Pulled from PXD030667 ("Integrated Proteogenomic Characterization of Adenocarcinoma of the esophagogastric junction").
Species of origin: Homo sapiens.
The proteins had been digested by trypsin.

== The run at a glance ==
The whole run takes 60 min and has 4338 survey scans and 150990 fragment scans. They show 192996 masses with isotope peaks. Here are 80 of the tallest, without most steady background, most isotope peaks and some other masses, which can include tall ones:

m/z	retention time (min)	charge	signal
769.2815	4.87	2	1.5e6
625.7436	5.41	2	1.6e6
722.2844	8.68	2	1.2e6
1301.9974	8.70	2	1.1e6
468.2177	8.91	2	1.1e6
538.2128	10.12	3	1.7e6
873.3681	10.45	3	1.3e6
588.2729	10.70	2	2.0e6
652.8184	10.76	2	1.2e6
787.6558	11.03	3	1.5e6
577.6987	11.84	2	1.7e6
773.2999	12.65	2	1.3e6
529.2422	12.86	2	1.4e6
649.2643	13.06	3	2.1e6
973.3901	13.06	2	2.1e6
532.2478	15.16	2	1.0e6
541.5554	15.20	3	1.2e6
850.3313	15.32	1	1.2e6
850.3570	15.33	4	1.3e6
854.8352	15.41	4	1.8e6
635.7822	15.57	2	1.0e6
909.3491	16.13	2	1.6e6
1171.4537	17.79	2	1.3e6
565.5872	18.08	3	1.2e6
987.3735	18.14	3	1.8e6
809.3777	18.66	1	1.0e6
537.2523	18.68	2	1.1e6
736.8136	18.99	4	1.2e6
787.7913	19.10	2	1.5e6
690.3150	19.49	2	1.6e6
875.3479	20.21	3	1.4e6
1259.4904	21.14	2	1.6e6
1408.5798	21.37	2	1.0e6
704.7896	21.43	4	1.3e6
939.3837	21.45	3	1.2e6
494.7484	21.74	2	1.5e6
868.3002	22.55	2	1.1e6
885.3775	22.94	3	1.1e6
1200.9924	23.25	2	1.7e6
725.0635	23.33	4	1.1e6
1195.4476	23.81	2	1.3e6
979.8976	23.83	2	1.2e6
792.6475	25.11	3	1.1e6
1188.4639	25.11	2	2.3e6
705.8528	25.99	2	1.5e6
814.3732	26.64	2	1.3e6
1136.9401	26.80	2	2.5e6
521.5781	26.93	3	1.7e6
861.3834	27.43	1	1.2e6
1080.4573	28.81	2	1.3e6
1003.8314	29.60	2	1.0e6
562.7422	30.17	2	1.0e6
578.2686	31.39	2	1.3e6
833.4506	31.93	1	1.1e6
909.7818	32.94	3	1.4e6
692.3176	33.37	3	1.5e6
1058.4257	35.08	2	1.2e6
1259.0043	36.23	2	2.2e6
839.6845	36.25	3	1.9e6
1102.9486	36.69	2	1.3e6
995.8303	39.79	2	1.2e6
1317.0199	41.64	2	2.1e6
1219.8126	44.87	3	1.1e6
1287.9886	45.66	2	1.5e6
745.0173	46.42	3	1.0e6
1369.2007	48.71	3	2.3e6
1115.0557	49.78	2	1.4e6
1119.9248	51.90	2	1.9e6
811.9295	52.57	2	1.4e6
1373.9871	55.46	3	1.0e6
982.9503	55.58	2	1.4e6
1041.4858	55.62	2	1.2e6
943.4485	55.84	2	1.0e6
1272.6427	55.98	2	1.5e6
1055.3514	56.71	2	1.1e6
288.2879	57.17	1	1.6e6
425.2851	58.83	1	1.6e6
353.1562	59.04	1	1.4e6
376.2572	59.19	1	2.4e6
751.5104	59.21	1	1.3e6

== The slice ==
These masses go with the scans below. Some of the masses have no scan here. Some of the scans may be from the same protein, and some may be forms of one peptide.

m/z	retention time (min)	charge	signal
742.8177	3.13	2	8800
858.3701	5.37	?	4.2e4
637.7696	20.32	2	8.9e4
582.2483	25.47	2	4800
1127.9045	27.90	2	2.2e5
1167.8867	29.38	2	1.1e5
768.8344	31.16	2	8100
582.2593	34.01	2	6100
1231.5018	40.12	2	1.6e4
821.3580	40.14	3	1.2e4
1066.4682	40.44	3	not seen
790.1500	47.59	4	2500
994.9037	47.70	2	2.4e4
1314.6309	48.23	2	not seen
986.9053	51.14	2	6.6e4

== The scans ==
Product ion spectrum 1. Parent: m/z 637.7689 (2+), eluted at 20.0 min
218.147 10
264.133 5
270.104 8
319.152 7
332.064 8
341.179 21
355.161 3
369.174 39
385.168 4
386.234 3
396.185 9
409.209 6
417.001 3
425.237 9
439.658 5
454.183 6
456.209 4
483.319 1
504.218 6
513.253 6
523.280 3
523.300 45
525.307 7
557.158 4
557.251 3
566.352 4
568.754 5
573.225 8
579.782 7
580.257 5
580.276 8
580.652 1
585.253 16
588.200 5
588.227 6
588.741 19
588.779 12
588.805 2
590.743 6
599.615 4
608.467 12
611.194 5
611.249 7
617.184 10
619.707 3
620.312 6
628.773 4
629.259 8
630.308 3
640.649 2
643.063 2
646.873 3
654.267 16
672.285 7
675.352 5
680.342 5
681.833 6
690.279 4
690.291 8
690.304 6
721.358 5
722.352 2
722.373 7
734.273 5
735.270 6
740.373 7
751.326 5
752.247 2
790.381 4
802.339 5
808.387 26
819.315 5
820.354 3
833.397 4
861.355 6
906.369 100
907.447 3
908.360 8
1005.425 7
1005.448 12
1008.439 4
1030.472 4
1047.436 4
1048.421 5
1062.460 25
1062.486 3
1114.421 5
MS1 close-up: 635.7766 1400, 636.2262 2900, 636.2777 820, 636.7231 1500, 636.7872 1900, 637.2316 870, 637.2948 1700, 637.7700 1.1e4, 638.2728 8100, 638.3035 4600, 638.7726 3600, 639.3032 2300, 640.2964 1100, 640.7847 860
Possible identities:
* DPGVSES(+79.97)PPPGR: 0.99
From: Pro-interleukin-16 (IL16, Q14005)
Matched peaks: 270.104: b3+, 341.179: a4+, 369.174: b4+, 456.209: b5+, 523.300: y5+, 557.251: a6+, 580.257: y11++, 585.253: b6+, 588.779: parent-H3PO4++, 628.773: parent-H2O++, 629.259: parent-NH3++, 654.267: b7-H3PO4+, 672.285: y6-H2O+, 690.291: y6+, 721.358: y7-H3PO4+, 751.326: b8-H3PO4+, 752.247: b7+, 808.387: y8-H3PO4+, 906.369: y8+, 907.447: y9-H3PO4+, 1005.448: y9+, 1062.460: y10+

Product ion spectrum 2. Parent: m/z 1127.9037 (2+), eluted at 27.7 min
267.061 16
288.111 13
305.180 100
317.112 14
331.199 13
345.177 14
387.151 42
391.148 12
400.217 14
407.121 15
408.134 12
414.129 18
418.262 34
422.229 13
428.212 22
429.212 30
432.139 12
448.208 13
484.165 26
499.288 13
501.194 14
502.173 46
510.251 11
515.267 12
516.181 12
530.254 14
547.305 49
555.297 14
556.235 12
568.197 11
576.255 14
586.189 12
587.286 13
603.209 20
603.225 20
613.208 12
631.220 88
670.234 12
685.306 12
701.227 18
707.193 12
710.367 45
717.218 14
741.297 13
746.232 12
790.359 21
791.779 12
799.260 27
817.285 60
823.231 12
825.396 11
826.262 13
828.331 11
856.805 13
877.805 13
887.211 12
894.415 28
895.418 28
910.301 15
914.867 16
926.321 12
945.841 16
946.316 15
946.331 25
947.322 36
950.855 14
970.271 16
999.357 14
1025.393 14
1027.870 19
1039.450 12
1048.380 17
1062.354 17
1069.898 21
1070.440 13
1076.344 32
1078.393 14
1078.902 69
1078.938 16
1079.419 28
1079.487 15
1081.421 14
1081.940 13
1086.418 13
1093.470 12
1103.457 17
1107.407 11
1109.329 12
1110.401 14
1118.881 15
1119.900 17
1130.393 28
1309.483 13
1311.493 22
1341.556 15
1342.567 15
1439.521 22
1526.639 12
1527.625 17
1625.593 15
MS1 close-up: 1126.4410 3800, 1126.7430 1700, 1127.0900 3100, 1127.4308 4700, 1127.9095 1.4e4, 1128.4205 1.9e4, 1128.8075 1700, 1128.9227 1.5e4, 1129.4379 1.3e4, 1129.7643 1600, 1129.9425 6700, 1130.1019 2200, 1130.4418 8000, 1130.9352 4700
Possible identities:
* AGEEDEGEEDSDS(+79.97)DYEISAK: 0.90
* AGEEDEGEEDS(+79.97)DSDYEISAK: 0.10
Positional isomers that this scan does not fully resolve.
From: NBAS subunit of NRZ tethering complex (NBAS, A2RRP1)
Matched peaks (first sequence): 305.180: y3+, 387.151: b4+, 418.262: y4+, 484.165: b5-H2O+, 502.173: b5+, 547.305: y5+, 603.225: a6+, 613.208: b6-H2O+, 631.220: b6+, 670.234: b7-H2O+, 710.367: y6+, 799.260: b8-H2O+, 817.285: b8+, 825.396: y7+, 828.331: y15-H3PO4++, 894.415: y8-H3PO4+, 895.418: y8-H3PO4+ 13C, 926.321: y16-NH3++, 946.331: b9+, 999.357: y17++, 1078.902: parent-H3PO4++, 1107.407: y9+, 1118.881: parent-H2O++, 1130.393: b11-H2O+, 1309.483: y11+, 1526.639: y14-H3PO4+

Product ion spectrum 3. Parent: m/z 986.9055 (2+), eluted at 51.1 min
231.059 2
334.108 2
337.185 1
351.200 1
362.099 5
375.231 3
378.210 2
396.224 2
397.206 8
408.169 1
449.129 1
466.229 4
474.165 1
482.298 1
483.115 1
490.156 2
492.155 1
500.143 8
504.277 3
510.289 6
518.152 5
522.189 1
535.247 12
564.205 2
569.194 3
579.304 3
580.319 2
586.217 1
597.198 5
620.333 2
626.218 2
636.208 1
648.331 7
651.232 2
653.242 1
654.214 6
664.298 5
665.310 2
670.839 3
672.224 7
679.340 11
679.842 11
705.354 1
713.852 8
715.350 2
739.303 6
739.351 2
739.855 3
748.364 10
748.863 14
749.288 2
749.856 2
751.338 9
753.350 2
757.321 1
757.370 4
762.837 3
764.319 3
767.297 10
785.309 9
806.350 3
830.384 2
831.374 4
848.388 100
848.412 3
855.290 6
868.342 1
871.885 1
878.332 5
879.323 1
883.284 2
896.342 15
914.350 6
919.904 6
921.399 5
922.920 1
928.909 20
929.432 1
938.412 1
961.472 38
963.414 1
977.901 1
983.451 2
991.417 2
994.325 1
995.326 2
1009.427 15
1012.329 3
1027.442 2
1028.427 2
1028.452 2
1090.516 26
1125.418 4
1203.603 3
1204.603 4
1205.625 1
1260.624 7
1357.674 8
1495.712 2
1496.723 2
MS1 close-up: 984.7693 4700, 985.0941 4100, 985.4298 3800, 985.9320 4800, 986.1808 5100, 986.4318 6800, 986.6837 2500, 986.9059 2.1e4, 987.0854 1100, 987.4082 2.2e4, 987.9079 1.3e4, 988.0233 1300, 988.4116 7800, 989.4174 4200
Possible identities:
* DDMSS(+79.97)PGLELPSC(+57.02)ELSR: 0.99
From: Serine/threonine-protein phosphatase 4 regulatory subunit 3A (PPP4R3A, Q6IN85)
Matched peaks: 231.059: b2+, 334.108: a3+, 362.099: b3+, 375.231: y3+, 397.206: int(PGLE), 449.129: b4+, 474.165: int(PSC(+57.02)E), 504.277: y4+, 510.289: int(PGLEL), 518.152: b5-H3PO4+, 664.298: y5+, 670.839: y12-NH3++, 672.224: b7-H3PO4+, 679.340: y12++, 679.842: y12++ 13C, 713.852: y13-H3PO4++, 751.338: y6+, 757.370: y14-H3PO4++, 762.837: y13++, 785.309: b8-H3PO4+, 806.350: y14++, 830.384: y7-H2O+, 831.374: y7-NH3+, 848.388: y7+, 855.290: a8+, 871.885: y15++, 883.284: b8+, 914.350: b9-H3PO4+, 961.472: y8+, 977.901: parent-H2O++, 994.325: b9-H2O+, 1012.329: b9+, 1027.442: b10-H3PO4+, 1028.452: b10-H3PO4+ 13C, 1090.516: y9+, 1125.418: b10+, 1203.603: y10+, 1204.603: y10+ 13C, 1260.624: y11+, 1357.674: y12+

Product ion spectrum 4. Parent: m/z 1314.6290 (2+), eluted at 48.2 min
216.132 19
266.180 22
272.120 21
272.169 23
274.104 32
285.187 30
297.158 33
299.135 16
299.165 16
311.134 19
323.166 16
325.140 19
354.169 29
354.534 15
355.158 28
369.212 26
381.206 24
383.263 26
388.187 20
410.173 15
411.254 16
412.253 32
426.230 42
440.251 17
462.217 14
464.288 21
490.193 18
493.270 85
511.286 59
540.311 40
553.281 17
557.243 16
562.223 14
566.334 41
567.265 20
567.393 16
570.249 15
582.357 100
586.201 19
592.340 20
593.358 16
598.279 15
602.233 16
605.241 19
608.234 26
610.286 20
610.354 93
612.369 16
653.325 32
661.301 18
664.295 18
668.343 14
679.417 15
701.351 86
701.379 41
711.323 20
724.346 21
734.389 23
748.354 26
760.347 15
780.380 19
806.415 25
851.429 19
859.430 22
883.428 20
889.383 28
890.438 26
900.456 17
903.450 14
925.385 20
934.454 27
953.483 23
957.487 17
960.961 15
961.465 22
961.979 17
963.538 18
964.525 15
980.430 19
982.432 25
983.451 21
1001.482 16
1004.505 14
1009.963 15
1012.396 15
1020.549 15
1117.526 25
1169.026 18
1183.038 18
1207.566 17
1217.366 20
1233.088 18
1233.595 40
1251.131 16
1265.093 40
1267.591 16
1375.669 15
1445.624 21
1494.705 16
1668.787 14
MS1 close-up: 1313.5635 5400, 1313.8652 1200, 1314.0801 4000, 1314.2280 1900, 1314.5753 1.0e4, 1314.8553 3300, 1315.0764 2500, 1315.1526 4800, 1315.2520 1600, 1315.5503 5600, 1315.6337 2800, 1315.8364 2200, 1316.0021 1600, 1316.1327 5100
Possible identities:
* GAAPTLVPQQPEQVLSSGS(+79.97)PAASEAR: 0.65
* GAAPTLVPQQPEQVLSS(+79.97)GSPAASEAR: 0.15
* GAAPTLVPQQPEQVLS(+79.97)SGSPAASEAR: 0.10
Positional isomers that this scan does not fully resolve.
From: Pro-interleukin-16 (IL16, Q14005)
Matched peaks (first sequence): 297.158: b4+, 355.158: int(QPE), 493.270: b6-H2O+, 511.286: b6+, 582.357: a7+, 592.340: b7-H2O+, 610.354: b7+, 701.351: y7+, 711.323: y14-H2O++, 925.385: y9+, 960.961: y19-H3PO4++, 961.465: y19-H3PO4++ 13C, 963.538: b10+, 1001.482: y11-H3PO4+, 1009.963: y19++, 1012.396: y10+

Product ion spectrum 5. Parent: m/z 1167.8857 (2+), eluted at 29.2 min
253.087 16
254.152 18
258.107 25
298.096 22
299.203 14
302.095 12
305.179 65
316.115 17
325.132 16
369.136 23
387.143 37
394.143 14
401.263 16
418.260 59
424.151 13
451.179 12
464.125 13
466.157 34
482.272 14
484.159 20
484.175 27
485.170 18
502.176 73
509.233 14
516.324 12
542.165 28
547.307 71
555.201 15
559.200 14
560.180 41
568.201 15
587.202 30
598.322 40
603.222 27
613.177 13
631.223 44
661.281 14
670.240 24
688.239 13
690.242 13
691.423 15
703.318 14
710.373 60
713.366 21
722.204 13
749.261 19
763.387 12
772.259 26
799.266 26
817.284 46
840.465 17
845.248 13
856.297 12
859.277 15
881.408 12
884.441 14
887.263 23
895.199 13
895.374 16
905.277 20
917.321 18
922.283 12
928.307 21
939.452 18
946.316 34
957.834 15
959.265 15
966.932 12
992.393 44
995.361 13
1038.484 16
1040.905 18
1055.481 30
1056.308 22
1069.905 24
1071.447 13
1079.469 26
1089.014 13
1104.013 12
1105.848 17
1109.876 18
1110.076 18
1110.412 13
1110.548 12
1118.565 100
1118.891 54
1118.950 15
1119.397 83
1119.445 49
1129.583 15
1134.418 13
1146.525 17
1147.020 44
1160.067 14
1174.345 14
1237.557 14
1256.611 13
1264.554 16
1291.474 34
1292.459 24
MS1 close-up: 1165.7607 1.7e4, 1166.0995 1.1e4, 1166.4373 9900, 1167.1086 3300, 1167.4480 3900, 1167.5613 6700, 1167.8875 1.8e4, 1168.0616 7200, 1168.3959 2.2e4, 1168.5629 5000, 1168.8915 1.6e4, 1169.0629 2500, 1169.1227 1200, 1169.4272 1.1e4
Compared with scan 2, the neutral mass is about 79.96 Da heavier. The peaks in common include scan 2's b5+, b6+, b8+, b9+, y3+, y4+, y5+ and y6+.
Possible identities:
* AGEEDEGEEDS(+79.97)DS(+79.97)DYEISAK: 0.95
From: NBAS subunit of NRZ tethering complex (NBAS, A2RRP1)
Matched peaks: 258.107: b3+, 302.095: int(DEG), 305.179: y3+, 316.115: int(GEE), 369.136: b4-H2O+, 387.143: b4+, 418.260: y4+, 484.175: b5-H2O+, 502.176: b5+, 547.307: y5+, 603.222: a6+, 631.223: b6+, 670.240: b7-H2O+, 688.239: b7+, 710.373: y6+, 799.266: b8-H2O+, 817.284: b8+, 917.321: y15++, 928.307: b9-H2O+, 946.316: b9+, 992.393: y8+, 1118.891: parent-H3PO4++, 1119.397: parent-H3PO4++ 13C, 1291.474: y11-H3PO4+

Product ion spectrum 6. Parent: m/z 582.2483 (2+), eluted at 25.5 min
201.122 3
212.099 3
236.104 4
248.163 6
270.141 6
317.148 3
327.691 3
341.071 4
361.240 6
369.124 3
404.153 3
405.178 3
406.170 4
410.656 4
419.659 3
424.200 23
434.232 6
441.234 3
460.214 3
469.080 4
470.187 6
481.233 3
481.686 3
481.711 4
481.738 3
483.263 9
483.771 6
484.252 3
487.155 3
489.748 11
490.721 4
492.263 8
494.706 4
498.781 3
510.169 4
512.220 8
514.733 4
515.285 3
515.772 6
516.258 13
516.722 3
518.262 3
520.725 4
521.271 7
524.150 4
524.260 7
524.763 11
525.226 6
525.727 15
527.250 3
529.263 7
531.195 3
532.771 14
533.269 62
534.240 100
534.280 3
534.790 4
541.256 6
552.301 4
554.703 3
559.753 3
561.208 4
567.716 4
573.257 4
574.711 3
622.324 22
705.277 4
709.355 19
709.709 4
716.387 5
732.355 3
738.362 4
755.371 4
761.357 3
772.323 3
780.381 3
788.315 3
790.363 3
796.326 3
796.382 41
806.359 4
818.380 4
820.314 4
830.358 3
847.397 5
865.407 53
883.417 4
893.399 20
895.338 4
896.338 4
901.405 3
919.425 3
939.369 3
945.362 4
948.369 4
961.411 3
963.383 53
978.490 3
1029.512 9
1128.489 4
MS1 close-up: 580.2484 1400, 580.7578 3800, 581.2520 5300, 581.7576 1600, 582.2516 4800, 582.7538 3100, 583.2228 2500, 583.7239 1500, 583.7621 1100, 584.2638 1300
Possible identities:
* SLS(+79.97)SSTC(+57.02)ITK: 0.99
From: Pro-interleukin-16 (IL16, Q14005)
Matched peaks: 201.122: b2+, 248.163: y2+, 270.141: b3-H3PO4+, 361.240: y3+, 489.748: y9-H3PO4++, 521.271: y4+, 533.269: parent-H3PO4++, 573.257: parent-H2O++, 622.324: y5+, 705.277: b7-H3PO4+, 709.355: y6+, 796.382: y7+, 818.380: b8-H3PO4+, 865.407: y8-H3PO4+, 919.425: b9-H3PO4+, 945.362: y8-H2O+, 963.383: y8+, 978.490: y9-H3PO4+

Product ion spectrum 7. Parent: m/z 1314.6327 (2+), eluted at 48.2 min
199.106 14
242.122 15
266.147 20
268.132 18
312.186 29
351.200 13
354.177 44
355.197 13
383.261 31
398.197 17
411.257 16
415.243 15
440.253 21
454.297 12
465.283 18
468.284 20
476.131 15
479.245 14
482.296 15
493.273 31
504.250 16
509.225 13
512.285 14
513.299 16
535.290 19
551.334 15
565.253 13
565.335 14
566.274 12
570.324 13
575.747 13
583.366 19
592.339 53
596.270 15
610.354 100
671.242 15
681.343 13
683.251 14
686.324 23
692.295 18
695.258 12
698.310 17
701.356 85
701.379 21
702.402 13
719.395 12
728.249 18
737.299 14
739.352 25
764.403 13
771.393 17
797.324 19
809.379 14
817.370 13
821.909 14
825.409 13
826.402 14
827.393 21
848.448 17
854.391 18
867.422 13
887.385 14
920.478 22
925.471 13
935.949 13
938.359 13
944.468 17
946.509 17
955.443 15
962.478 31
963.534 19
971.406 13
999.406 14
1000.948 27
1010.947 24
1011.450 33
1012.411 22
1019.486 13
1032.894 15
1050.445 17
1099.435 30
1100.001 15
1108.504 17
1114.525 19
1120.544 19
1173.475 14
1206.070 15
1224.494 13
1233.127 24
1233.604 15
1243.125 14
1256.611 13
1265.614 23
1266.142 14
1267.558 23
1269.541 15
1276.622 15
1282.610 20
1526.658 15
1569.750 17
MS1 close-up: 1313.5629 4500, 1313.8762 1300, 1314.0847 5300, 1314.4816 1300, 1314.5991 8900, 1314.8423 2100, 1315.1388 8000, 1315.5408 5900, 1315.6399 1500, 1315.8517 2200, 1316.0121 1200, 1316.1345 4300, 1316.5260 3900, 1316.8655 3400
Possible identities:
* GAAPTLVPQQPEQVLSSGS(+79.97)PAASEAR: 0.85
* none of these: 0.15
From: Pro-interleukin-16 (IL16, Q14005)
Matched peaks: 354.177: int(PQQ), 398.197: b5+, 411.257: int(PTLV), 493.273: b6-H2O+, 592.339: b7-H2O+, 610.354: b7+, 701.356: y7+, 827.393: y9-H3PO4+, 946.509: b10-NH3+, 963.534: b10+, 1000.948: y19-H2O++, 1012.411: y10+, 1099.435: y11+, 1206.070: y23-H2O++

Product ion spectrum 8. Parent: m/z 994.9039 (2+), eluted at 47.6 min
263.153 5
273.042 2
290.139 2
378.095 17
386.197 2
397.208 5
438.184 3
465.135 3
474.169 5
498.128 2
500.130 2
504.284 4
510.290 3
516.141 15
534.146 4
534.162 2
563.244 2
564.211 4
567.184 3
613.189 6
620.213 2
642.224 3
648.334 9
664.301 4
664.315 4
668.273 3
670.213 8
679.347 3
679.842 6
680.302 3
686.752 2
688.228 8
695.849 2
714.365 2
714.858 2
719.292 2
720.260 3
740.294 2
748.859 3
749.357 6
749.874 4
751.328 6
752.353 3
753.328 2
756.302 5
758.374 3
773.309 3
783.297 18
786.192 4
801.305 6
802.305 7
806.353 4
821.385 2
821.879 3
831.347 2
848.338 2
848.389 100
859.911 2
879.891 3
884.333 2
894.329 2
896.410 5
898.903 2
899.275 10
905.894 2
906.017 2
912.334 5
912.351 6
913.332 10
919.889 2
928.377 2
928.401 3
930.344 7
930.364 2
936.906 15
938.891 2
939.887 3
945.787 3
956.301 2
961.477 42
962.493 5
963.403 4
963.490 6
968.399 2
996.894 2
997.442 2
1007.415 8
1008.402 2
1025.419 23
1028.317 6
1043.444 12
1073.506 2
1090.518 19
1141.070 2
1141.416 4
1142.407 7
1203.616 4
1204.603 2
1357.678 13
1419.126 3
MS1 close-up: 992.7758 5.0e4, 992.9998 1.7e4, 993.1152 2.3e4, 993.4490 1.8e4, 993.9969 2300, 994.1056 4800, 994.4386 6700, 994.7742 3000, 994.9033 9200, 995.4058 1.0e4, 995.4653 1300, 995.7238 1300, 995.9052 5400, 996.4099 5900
Relative to scan 3, this peptide measures about 16.00 Da heavier. Shared peaks include that scan's y6+, y7+, y8+, y9+, y10+, y12+, y12++ and y14++. Moved by the same mass: that scan's b3+ to 378.095, b4+ to 465.135, b8+ to 899.275, b9+ to 1028.317, b10+ to 1141.416.
Possible identities:
* DDM(+15.99)SS(+79.97)PGLELPSC(+57.02)ELSR: 0.95
* DDM(+15.99)S(+79.97)SPGLELPSC(+57.02)ELSR: 0.05
Positional isomers that this scan does not fully resolve.
From: Serine/threonine-protein phosphatase 4 regulatory subunit 3A (PPP4R3A, Q6IN85)
Matched peaks (first sequence): 378.095: b3+, 397.208: int(PGLE), 465.135: b4+, 474.169: int(PSC(+57.02)E), 504.284: y4+, 510.290: int(PGLEL), 534.146: b5-H3PO4+, 664.315: y5+, 679.347: y12++, 688.228: b7-H3PO4+, 751.328: y6+, 786.192: b7+, 801.305: b8-H3PO4+, 806.353: y14++, 848.389: y7+, 879.891: y15++, 899.275: b8+, 928.377: y16-H2O++, 930.344: b9-H3PO4+, 961.477: y8+, 1028.317: b9+, 1043.444: b10-H3PO4+, 1073.506: y9-NH3+, 1090.518: y9+, 1141.416: b10+, 1203.616: y10+, 1357.678: y12+

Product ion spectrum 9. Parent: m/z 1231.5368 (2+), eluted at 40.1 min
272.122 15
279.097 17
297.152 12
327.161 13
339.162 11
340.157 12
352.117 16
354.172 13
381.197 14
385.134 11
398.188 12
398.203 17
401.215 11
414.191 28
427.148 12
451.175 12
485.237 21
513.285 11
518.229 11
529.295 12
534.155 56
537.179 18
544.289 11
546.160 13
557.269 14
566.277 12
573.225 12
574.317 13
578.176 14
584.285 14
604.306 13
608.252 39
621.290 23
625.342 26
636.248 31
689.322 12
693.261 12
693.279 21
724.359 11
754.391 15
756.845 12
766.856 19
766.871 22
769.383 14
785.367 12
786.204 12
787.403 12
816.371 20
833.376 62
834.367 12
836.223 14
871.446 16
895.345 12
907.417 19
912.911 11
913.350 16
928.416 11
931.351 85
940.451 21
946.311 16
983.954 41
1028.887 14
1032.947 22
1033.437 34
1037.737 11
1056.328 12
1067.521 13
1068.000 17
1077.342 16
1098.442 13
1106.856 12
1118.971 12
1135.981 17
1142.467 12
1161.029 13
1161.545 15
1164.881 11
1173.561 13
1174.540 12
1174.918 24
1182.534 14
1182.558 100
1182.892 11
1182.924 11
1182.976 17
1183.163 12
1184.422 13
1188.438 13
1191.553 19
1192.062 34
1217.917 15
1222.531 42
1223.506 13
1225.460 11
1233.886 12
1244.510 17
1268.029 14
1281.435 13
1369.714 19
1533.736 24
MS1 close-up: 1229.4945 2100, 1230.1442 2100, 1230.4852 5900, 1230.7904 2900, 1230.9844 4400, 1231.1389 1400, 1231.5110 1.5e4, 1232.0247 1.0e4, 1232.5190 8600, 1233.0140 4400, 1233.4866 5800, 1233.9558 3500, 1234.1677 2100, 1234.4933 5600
Possible identities:
* GPAATPGS(+79.97)PDPGPGPWGEEHLAER: 0.90
From: OTU domain-containing protein 1 (OTUD1, Q5VV17)
Matched peaks: 297.152: b4+, 398.203: b5+, 534.155: int(PGS(+79.97)PD), 621.290: b8-H3PO4+, 625.342: y5+, 689.322: y12++, 754.391: y6+, 833.376: b10-H3PO4+, 913.350: b10-H2O+, 931.351: b10+, 940.451: y8+, 983.954: y19-H3PO4++, 1032.947: y19++, 1118.971: y21++, 1182.558: parent-H3PO4++, 1222.531: parent-H2O++

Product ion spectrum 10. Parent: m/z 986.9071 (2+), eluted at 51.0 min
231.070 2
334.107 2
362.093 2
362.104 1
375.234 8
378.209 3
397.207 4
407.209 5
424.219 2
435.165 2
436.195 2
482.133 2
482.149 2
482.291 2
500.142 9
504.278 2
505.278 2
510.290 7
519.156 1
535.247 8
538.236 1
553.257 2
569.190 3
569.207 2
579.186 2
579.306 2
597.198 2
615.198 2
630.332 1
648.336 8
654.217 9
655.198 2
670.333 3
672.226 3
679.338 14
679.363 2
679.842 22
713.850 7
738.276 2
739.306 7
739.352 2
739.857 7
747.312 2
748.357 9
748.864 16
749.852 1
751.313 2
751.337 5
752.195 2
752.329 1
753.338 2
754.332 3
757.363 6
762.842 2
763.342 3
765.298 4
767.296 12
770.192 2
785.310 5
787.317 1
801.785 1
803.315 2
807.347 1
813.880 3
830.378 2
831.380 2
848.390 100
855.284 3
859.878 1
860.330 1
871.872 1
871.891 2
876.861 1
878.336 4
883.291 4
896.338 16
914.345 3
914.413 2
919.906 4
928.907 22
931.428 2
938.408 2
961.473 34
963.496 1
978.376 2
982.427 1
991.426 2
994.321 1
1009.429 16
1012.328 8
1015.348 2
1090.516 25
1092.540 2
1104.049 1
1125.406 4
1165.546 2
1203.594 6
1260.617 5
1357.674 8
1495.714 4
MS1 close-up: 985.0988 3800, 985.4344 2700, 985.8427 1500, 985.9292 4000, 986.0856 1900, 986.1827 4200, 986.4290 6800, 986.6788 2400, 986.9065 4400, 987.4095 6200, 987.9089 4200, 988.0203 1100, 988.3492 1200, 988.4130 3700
The same precursor as scan 3 and at about the same time. The peaks in common include that scan's y8+, y9+, y10+, y11+, y12+, y12++, y13++ and y15++.
Possible identities:
* DDMSS(+79.97)PGLELPSC(+57.02)ELSR: 0.98
From: Serine/threonine-protein phosphatase 4 regulatory subunit 3A (PPP4R3A, Q6IN85)
Matched peaks: 334.107: a3+, 362.104: b3+, 375.234: y3+, 397.207: int(PGLE), 435.165: int(S(+79.97)PGL), 504.278: y4+, 510.290: int(PGLEL), 615.198: b6-H3PO4+, 670.333: y12-H2O++, 672.226: b7-H3PO4+, 679.338: y12++, 679.842: y12++ 13C, 713.850: y13-H3PO4++, 751.337: y6+, 752.195: b7-H2O+, 754.332: y13-NH3++, 757.363: y14-H3PO4++, 762.842: y13++, 763.342: y13++ 13C, 770.192: b7+, 785.310: b8-H3PO4+, 830.378: y7-H2O+, 831.380: y7-NH3+, 848.390: y7+, 871.872: y15++, 883.291: b8+, 914.345: b9-H3PO4+, 961.473: y8+, 978.376: parent-NH3++, 994.321: b9-H2O+, 1012.328: b9+, 1090.516: y9+, 1125.406: b10+, 1203.594: y10+, 1260.617: y11+, 1357.674: y12+

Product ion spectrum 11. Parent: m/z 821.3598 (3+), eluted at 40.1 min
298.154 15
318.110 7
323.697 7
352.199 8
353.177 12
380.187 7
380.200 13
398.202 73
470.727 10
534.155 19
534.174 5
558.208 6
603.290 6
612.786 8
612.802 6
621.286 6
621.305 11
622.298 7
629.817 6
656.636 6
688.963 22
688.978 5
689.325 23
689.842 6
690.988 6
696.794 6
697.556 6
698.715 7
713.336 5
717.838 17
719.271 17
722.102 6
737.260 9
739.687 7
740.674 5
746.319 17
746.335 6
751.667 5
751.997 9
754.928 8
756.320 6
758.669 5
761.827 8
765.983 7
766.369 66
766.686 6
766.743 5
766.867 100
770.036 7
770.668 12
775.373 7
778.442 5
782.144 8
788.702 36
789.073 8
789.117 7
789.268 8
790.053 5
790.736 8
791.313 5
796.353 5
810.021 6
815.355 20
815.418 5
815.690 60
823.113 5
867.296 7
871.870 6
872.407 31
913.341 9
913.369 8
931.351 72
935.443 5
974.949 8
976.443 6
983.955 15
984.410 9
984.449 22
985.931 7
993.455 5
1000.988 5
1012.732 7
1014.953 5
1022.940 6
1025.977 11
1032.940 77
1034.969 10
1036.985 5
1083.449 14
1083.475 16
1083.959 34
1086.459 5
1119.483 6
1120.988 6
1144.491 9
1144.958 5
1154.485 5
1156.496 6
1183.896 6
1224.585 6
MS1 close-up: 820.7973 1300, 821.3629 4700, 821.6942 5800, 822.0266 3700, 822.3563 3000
The same neutral mass as scan 9, in a different charge state and at about the same time. Shared peaks include that scan's b5+, b10+, y12++ and y19++.
Possible identities:
* GPAATPGS(+79.97)PDPGPGPWGEEHLAER: 0.90
From: OTU domain-containing protein 1 (OTUD1, Q5VV17)
Matched peaks: 380.187: b5-H2O+, 398.202: b5+, 470.727: y8++, 534.155: int(PGS(+79.97)PD), 603.290: y10-H2O++, 621.305: b8-H3PO4+, 689.325: y12++, 717.838: y13++, 719.271: b8+, 746.319: y21+++, 766.369: y14++, 766.867: y14++ 13C, 788.702: parent-H3PO4+++, 815.355: parent-H2O+++, 815.690: parent-NH3+++, 872.407: y16++, 913.341: b10-H2O+, 931.351: b10+, 935.443: y18-H3PO4++, 983.955: y19-H3PO4++, 984.410: y18++, 984.449: y19-H3PO4++ 13C, 1032.940: y19++, 1083.475: y20++, 1144.491: b23++, 1154.485: y22++

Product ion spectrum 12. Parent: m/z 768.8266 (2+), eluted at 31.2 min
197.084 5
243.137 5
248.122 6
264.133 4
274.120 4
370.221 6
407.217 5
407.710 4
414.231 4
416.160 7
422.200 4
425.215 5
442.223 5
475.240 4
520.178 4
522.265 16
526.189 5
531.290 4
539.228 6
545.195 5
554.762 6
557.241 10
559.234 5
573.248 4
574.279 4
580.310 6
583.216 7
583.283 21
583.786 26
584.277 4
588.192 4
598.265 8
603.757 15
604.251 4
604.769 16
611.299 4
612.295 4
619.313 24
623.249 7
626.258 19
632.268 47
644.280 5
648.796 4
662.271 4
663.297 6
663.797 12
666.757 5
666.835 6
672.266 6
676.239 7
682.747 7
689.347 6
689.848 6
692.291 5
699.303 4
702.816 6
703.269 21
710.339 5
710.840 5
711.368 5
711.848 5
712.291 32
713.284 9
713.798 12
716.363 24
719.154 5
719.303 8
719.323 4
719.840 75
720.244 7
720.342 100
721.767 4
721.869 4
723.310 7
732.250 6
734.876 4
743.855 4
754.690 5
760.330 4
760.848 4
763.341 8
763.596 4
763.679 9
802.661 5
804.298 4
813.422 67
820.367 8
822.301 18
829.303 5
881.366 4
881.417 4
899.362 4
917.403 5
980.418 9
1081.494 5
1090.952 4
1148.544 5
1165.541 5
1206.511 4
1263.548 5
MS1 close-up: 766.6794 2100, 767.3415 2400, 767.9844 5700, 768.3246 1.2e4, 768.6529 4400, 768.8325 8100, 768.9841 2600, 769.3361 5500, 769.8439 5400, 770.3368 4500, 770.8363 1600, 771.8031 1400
Possible identities:
* LC(+57.02)GPES(+79.97)PPPPYSR: 0.99
From: Mothers against decapentaplegic homolog 6 (SMAD6, O43541)
Matched peaks: 274.120: b2+, 407.217: y7++, 425.215: y3+, 522.265: y4+, 539.228: b5-H2O+, 554.762: y10-H3PO4++, 557.241: b5+, 583.283: y11-H3PO4++, 583.786: y11-H3PO4++ 13C, 603.757: y10++, 619.313: y5+, 626.258: b6-H3PO4+, 632.268: y11++, 663.297: y12-H3PO4++, 703.269: y12-H2O++, 712.291: y12++, 716.363: y6+, 719.840: parent-H3PO4++, 720.342: parent-H3PO4++ 13C, 723.310: b7-H3PO4+, 760.330: parent-NH3++, 813.422: y7+, 820.367: b8-H3PO4+, 917.403: b9-H3PO4+, 980.418: y8+, 1165.541: y11-H3PO4+, 1206.511: y10+, 1263.548: y11+

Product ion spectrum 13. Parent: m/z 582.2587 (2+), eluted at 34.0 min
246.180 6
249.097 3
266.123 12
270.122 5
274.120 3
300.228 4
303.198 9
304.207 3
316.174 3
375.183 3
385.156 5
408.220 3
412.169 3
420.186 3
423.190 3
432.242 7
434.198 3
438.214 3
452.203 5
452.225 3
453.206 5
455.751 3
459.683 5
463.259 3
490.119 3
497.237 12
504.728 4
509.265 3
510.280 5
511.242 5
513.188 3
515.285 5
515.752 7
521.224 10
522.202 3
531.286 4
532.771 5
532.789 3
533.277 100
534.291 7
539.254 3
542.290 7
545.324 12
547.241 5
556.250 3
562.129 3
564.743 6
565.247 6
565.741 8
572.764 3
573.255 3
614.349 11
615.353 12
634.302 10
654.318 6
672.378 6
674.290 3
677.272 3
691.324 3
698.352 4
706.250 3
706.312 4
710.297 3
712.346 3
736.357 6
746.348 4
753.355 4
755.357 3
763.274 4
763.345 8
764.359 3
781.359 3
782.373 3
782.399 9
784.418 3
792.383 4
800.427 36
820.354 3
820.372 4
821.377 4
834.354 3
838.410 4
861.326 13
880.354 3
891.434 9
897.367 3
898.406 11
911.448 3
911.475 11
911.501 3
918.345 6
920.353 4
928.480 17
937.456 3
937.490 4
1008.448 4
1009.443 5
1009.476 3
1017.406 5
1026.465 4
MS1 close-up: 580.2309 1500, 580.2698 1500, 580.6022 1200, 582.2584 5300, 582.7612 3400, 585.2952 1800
Possible identities:
* HQWS(+79.97)LEGVK: 0.99
From: Pro-interleukin-16 (IL16, Q14005)
Matched peaks: 246.180: y2+, 249.097: b2-NH3+, 266.123: b2+, 303.198: y3+, 432.242: y4+, 434.198: b3-H2O+, 452.203: b3+, 459.683: b7++, 504.728: y8-H2O++, 521.224: b4-H3PO4+, 533.277: parent-H3PO4++, 545.324: y5+, 573.255: parent-H2O++, 614.349: y6-H3PO4+, 634.302: b5-H3PO4+, 763.345: b6-H3PO4+, 800.427: y7-H3PO4+, 820.372: b7-H3PO4+, 861.326: b6+, 898.406: y7+, 918.345: b7+, 928.480: y8-H3PO4+, 1008.448: y8-H2O+, 1009.443: y8-NH3+, 1017.406: b8+, 1026.465: y8+

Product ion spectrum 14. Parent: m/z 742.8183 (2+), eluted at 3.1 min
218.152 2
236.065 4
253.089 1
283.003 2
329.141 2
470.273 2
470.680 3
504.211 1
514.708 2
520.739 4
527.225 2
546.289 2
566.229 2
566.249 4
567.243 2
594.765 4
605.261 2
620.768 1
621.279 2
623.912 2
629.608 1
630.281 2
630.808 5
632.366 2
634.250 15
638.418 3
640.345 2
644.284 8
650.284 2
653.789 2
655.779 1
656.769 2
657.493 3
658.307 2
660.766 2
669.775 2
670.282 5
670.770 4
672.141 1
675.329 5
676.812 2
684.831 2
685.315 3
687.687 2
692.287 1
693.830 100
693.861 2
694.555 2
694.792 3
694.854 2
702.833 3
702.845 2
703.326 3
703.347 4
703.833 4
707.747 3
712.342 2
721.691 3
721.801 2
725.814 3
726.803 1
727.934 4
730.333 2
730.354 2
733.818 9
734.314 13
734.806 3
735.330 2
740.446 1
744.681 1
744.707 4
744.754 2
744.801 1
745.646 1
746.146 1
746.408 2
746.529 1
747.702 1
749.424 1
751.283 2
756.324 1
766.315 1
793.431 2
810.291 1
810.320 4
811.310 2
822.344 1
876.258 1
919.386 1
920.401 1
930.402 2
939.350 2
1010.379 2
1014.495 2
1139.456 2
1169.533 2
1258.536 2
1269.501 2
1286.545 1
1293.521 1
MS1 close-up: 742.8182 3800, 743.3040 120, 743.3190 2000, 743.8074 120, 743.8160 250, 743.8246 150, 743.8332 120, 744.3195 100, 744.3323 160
Possible identities:
* KRNS(+79.97)EDEAQEAK: 0.99
From: NBAS subunit of NRZ tethering complex (NBAS, A2RRP1)
Matched peaks: 218.152: y2+, 520.739: b9-H3PO4++, 546.289: y5+, 566.249: b4+, 634.250: b10++, 658.307: y6-NH3+, 660.766: b11-H2O++, 669.775: b11++, 675.329: y6+, 693.830: parent-H3PO4++, 712.342: b6-H3PO4+, 733.818: parent-H2O++, 734.314: parent-NH3++, 810.320: b6+, 919.386: y8+, 939.350: b7+, 1010.379: b8+, 1169.533: b10-H3PO4+

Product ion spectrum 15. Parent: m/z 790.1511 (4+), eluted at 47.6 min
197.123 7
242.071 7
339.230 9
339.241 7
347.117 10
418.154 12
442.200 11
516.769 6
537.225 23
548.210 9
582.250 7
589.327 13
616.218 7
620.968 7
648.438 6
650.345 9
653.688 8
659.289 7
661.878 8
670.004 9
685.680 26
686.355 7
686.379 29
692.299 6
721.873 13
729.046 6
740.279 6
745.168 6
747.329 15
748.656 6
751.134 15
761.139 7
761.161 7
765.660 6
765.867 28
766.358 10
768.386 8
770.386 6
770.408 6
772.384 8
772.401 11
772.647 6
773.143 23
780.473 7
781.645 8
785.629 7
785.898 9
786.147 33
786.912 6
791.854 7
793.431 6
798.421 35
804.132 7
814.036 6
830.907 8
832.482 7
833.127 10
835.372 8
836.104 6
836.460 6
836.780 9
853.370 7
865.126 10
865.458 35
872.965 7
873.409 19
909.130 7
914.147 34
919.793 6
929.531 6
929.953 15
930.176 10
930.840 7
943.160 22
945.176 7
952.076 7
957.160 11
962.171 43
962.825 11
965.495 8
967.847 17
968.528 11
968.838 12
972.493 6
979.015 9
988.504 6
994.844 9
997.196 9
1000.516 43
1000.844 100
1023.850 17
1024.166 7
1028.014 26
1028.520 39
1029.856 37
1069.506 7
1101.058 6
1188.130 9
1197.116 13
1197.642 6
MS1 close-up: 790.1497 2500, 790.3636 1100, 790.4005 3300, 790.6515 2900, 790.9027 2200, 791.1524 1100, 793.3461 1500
Possible identities:
* ASDGSFSLPLKPVISQPIHDSKS(+79.97)PGASNLK: 0.80
* ASDGSFSLPLKPVISQPIHDS(+79.97)KSPGASNLK: 0.05
Positional isomers that this scan does not fully resolve.
From: Isoform 4 of Nuclear factor NF-kappa-B p100 subunit (NFKB2, Q00653-4) (or a close relative)
Matched peaks (first sequence): 347.117: int(SDGS), 418.154: b5+, 589.327: y6+, 648.438: int(PLKPVI), 650.345: b13++, 685.680: y19+++, 686.379: y7+, 721.873: y27++++, 747.329: b8-H2O+, 765.660: parent-H3PO4++++, 765.867: y14++, 785.898: parent-NH3++++, 786.147: parent-NH3++++ 13C, 798.421: y22+++, 835.372: y8-H2O+, 836.104: y23+++, 853.370: y8+, 865.126: y24+++, 873.409: y16++, 914.147: y25+++, 929.953: y17++, 943.160: y26+++, 962.171: y27+++, 979.015: b19-H2O++, 1000.516: y28+++, 1000.844: y28+++ 13C, 1028.014: y19++, 1028.520: y19++ 13C, 1188.130: y22-H2O++, 1197.116: y22++

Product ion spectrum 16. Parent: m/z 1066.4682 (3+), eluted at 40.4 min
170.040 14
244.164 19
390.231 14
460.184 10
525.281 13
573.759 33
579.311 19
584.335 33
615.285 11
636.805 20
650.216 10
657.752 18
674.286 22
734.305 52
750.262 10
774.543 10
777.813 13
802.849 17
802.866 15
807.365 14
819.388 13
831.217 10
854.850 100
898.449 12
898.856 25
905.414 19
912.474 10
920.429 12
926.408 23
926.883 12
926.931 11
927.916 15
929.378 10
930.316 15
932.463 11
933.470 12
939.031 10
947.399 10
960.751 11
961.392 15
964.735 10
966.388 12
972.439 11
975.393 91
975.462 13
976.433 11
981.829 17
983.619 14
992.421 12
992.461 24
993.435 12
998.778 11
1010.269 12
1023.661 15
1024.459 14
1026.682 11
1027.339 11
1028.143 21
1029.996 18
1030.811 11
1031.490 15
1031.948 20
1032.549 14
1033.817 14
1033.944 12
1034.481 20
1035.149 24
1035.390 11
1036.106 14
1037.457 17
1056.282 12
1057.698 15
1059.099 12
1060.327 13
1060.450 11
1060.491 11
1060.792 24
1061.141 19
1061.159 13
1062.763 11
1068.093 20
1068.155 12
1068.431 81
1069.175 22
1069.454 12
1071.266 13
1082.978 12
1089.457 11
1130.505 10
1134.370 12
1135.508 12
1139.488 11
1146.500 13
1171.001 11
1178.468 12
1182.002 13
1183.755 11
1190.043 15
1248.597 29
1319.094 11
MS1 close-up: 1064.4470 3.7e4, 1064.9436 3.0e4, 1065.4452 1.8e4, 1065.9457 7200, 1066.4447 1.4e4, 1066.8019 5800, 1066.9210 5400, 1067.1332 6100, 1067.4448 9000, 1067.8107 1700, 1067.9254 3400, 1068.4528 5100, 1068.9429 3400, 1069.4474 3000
Possible identities:
* TNLTSQSSTTNLPGSPGSPGS(+79.97)PGSPGS(+79.97)PGSVPK: 0.55
* TNLTSQSSTTNLPGSPGS(+79.97)PGSPGSPGS(+79.97)PGSVPK: 0.20
* TNLTSQSSTTNLPGSPGSPGSPGS(+79.97)PGS(+79.97)PGSVPK: 0.10
* none of these: 0.15
Positional isomers that this scan does not fully resolve.
From: Serine/threonine-protein phosphatase 4 regulatory subunit 3A (PPP4R3A, Q6IN85)
Matched peaks (first sequence): 244.164: y2+, 573.759: y12++, 584.335: y6+, 734.305: y15++, 777.813: y16++, 819.388: b8+, 854.850: y18++, 905.414: y9+, 920.429: b9+, 926.408: y21-H3PO4++, 926.883: y20++, 966.388: y21-H2O++, 975.393: y21++, 992.461: y10+, 1031.948: y22++, 1033.817: parent-H3PO4+++, 1060.450: parent-H2O+++, 1060.792: parent-NH3+++, 1130.505: y24-H2O++, 1135.508: b11+, 1139.488: y24++, 1146.500: y12+, 1248.597: b12+

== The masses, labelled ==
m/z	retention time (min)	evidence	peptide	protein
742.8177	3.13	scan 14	KRNS(+79.97)EDEAQEAK	NBAS
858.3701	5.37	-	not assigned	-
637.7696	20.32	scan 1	DPGVSES(+79.97)PPPGR	IL16
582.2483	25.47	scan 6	SLS(+79.97)SSTC(+57.02)ITK	IL16
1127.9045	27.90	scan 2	AGEEDEGEEDSDS(+79.97)DYEISAK (site uncertain)	NBAS
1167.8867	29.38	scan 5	AGEEDEGEEDS(+79.97)DS(+79.97)DYEISAK	NBAS
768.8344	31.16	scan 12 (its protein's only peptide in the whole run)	LC(+57.02)GPES(+79.97)PPPPYSR	SMAD6 (rests on one peptide)
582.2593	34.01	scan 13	HQWS(+79.97)LEGVK	IL16
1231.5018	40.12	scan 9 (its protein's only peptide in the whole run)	GPAATPGS(+79.97)PDPGPGPWGEEHLAER	OTUD1 (rests on one peptide)
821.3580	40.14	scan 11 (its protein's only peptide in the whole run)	GPAATPGS(+79.97)PDPGPGPWGEEHLAER	OTUD1 (rests on one peptide)
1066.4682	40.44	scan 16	TNLTSQSSTTNLPGSPGSPGS(+79.97)PGSPGS(+79.97)PGSVPK (site uncertain)	PPP4R3A
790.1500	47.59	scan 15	ASDGSFSLPLKPVISQPIHDSKS(+79.97)PGASNLK (site uncertain)	NFKB2 (or a close relative)
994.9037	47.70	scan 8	DDM(+15.99)SS(+79.97)PGLELPSC(+57.02)ELSR (site uncertain)	PPP4R3A
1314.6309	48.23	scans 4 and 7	GAAPTLVPQQPEQVLSSGS(+79.97)PAASEAR	IL16
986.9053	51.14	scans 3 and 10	DDMSS(+79.97)PGLELPSC(+57.02)ELSR	PPP4R3A

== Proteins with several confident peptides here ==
- Scans 1, 4, 6, 7 and 13: 4 peptides of Pro-interleukin-16 (IL16, Q14005). These scans cover residues 320-329, 468-476 and 890-927 of its 1332 residues.
- Scans 2, 5 and 14: 2 peptides of NBAS subunit of NRZ tethering complex (NBAS, A2RRP1). These scans cover residues 463-482 and 1934-1945 of its 2371 residues.
- Scans 3, 8, 10 and 16: 2 peptides of Serine/threonine-protein phosphatase 4 regulatory subunit 3A (PPP4R3A, Q6IN85). These scans cover residues 123-139 and 754-786 of its 833 residues.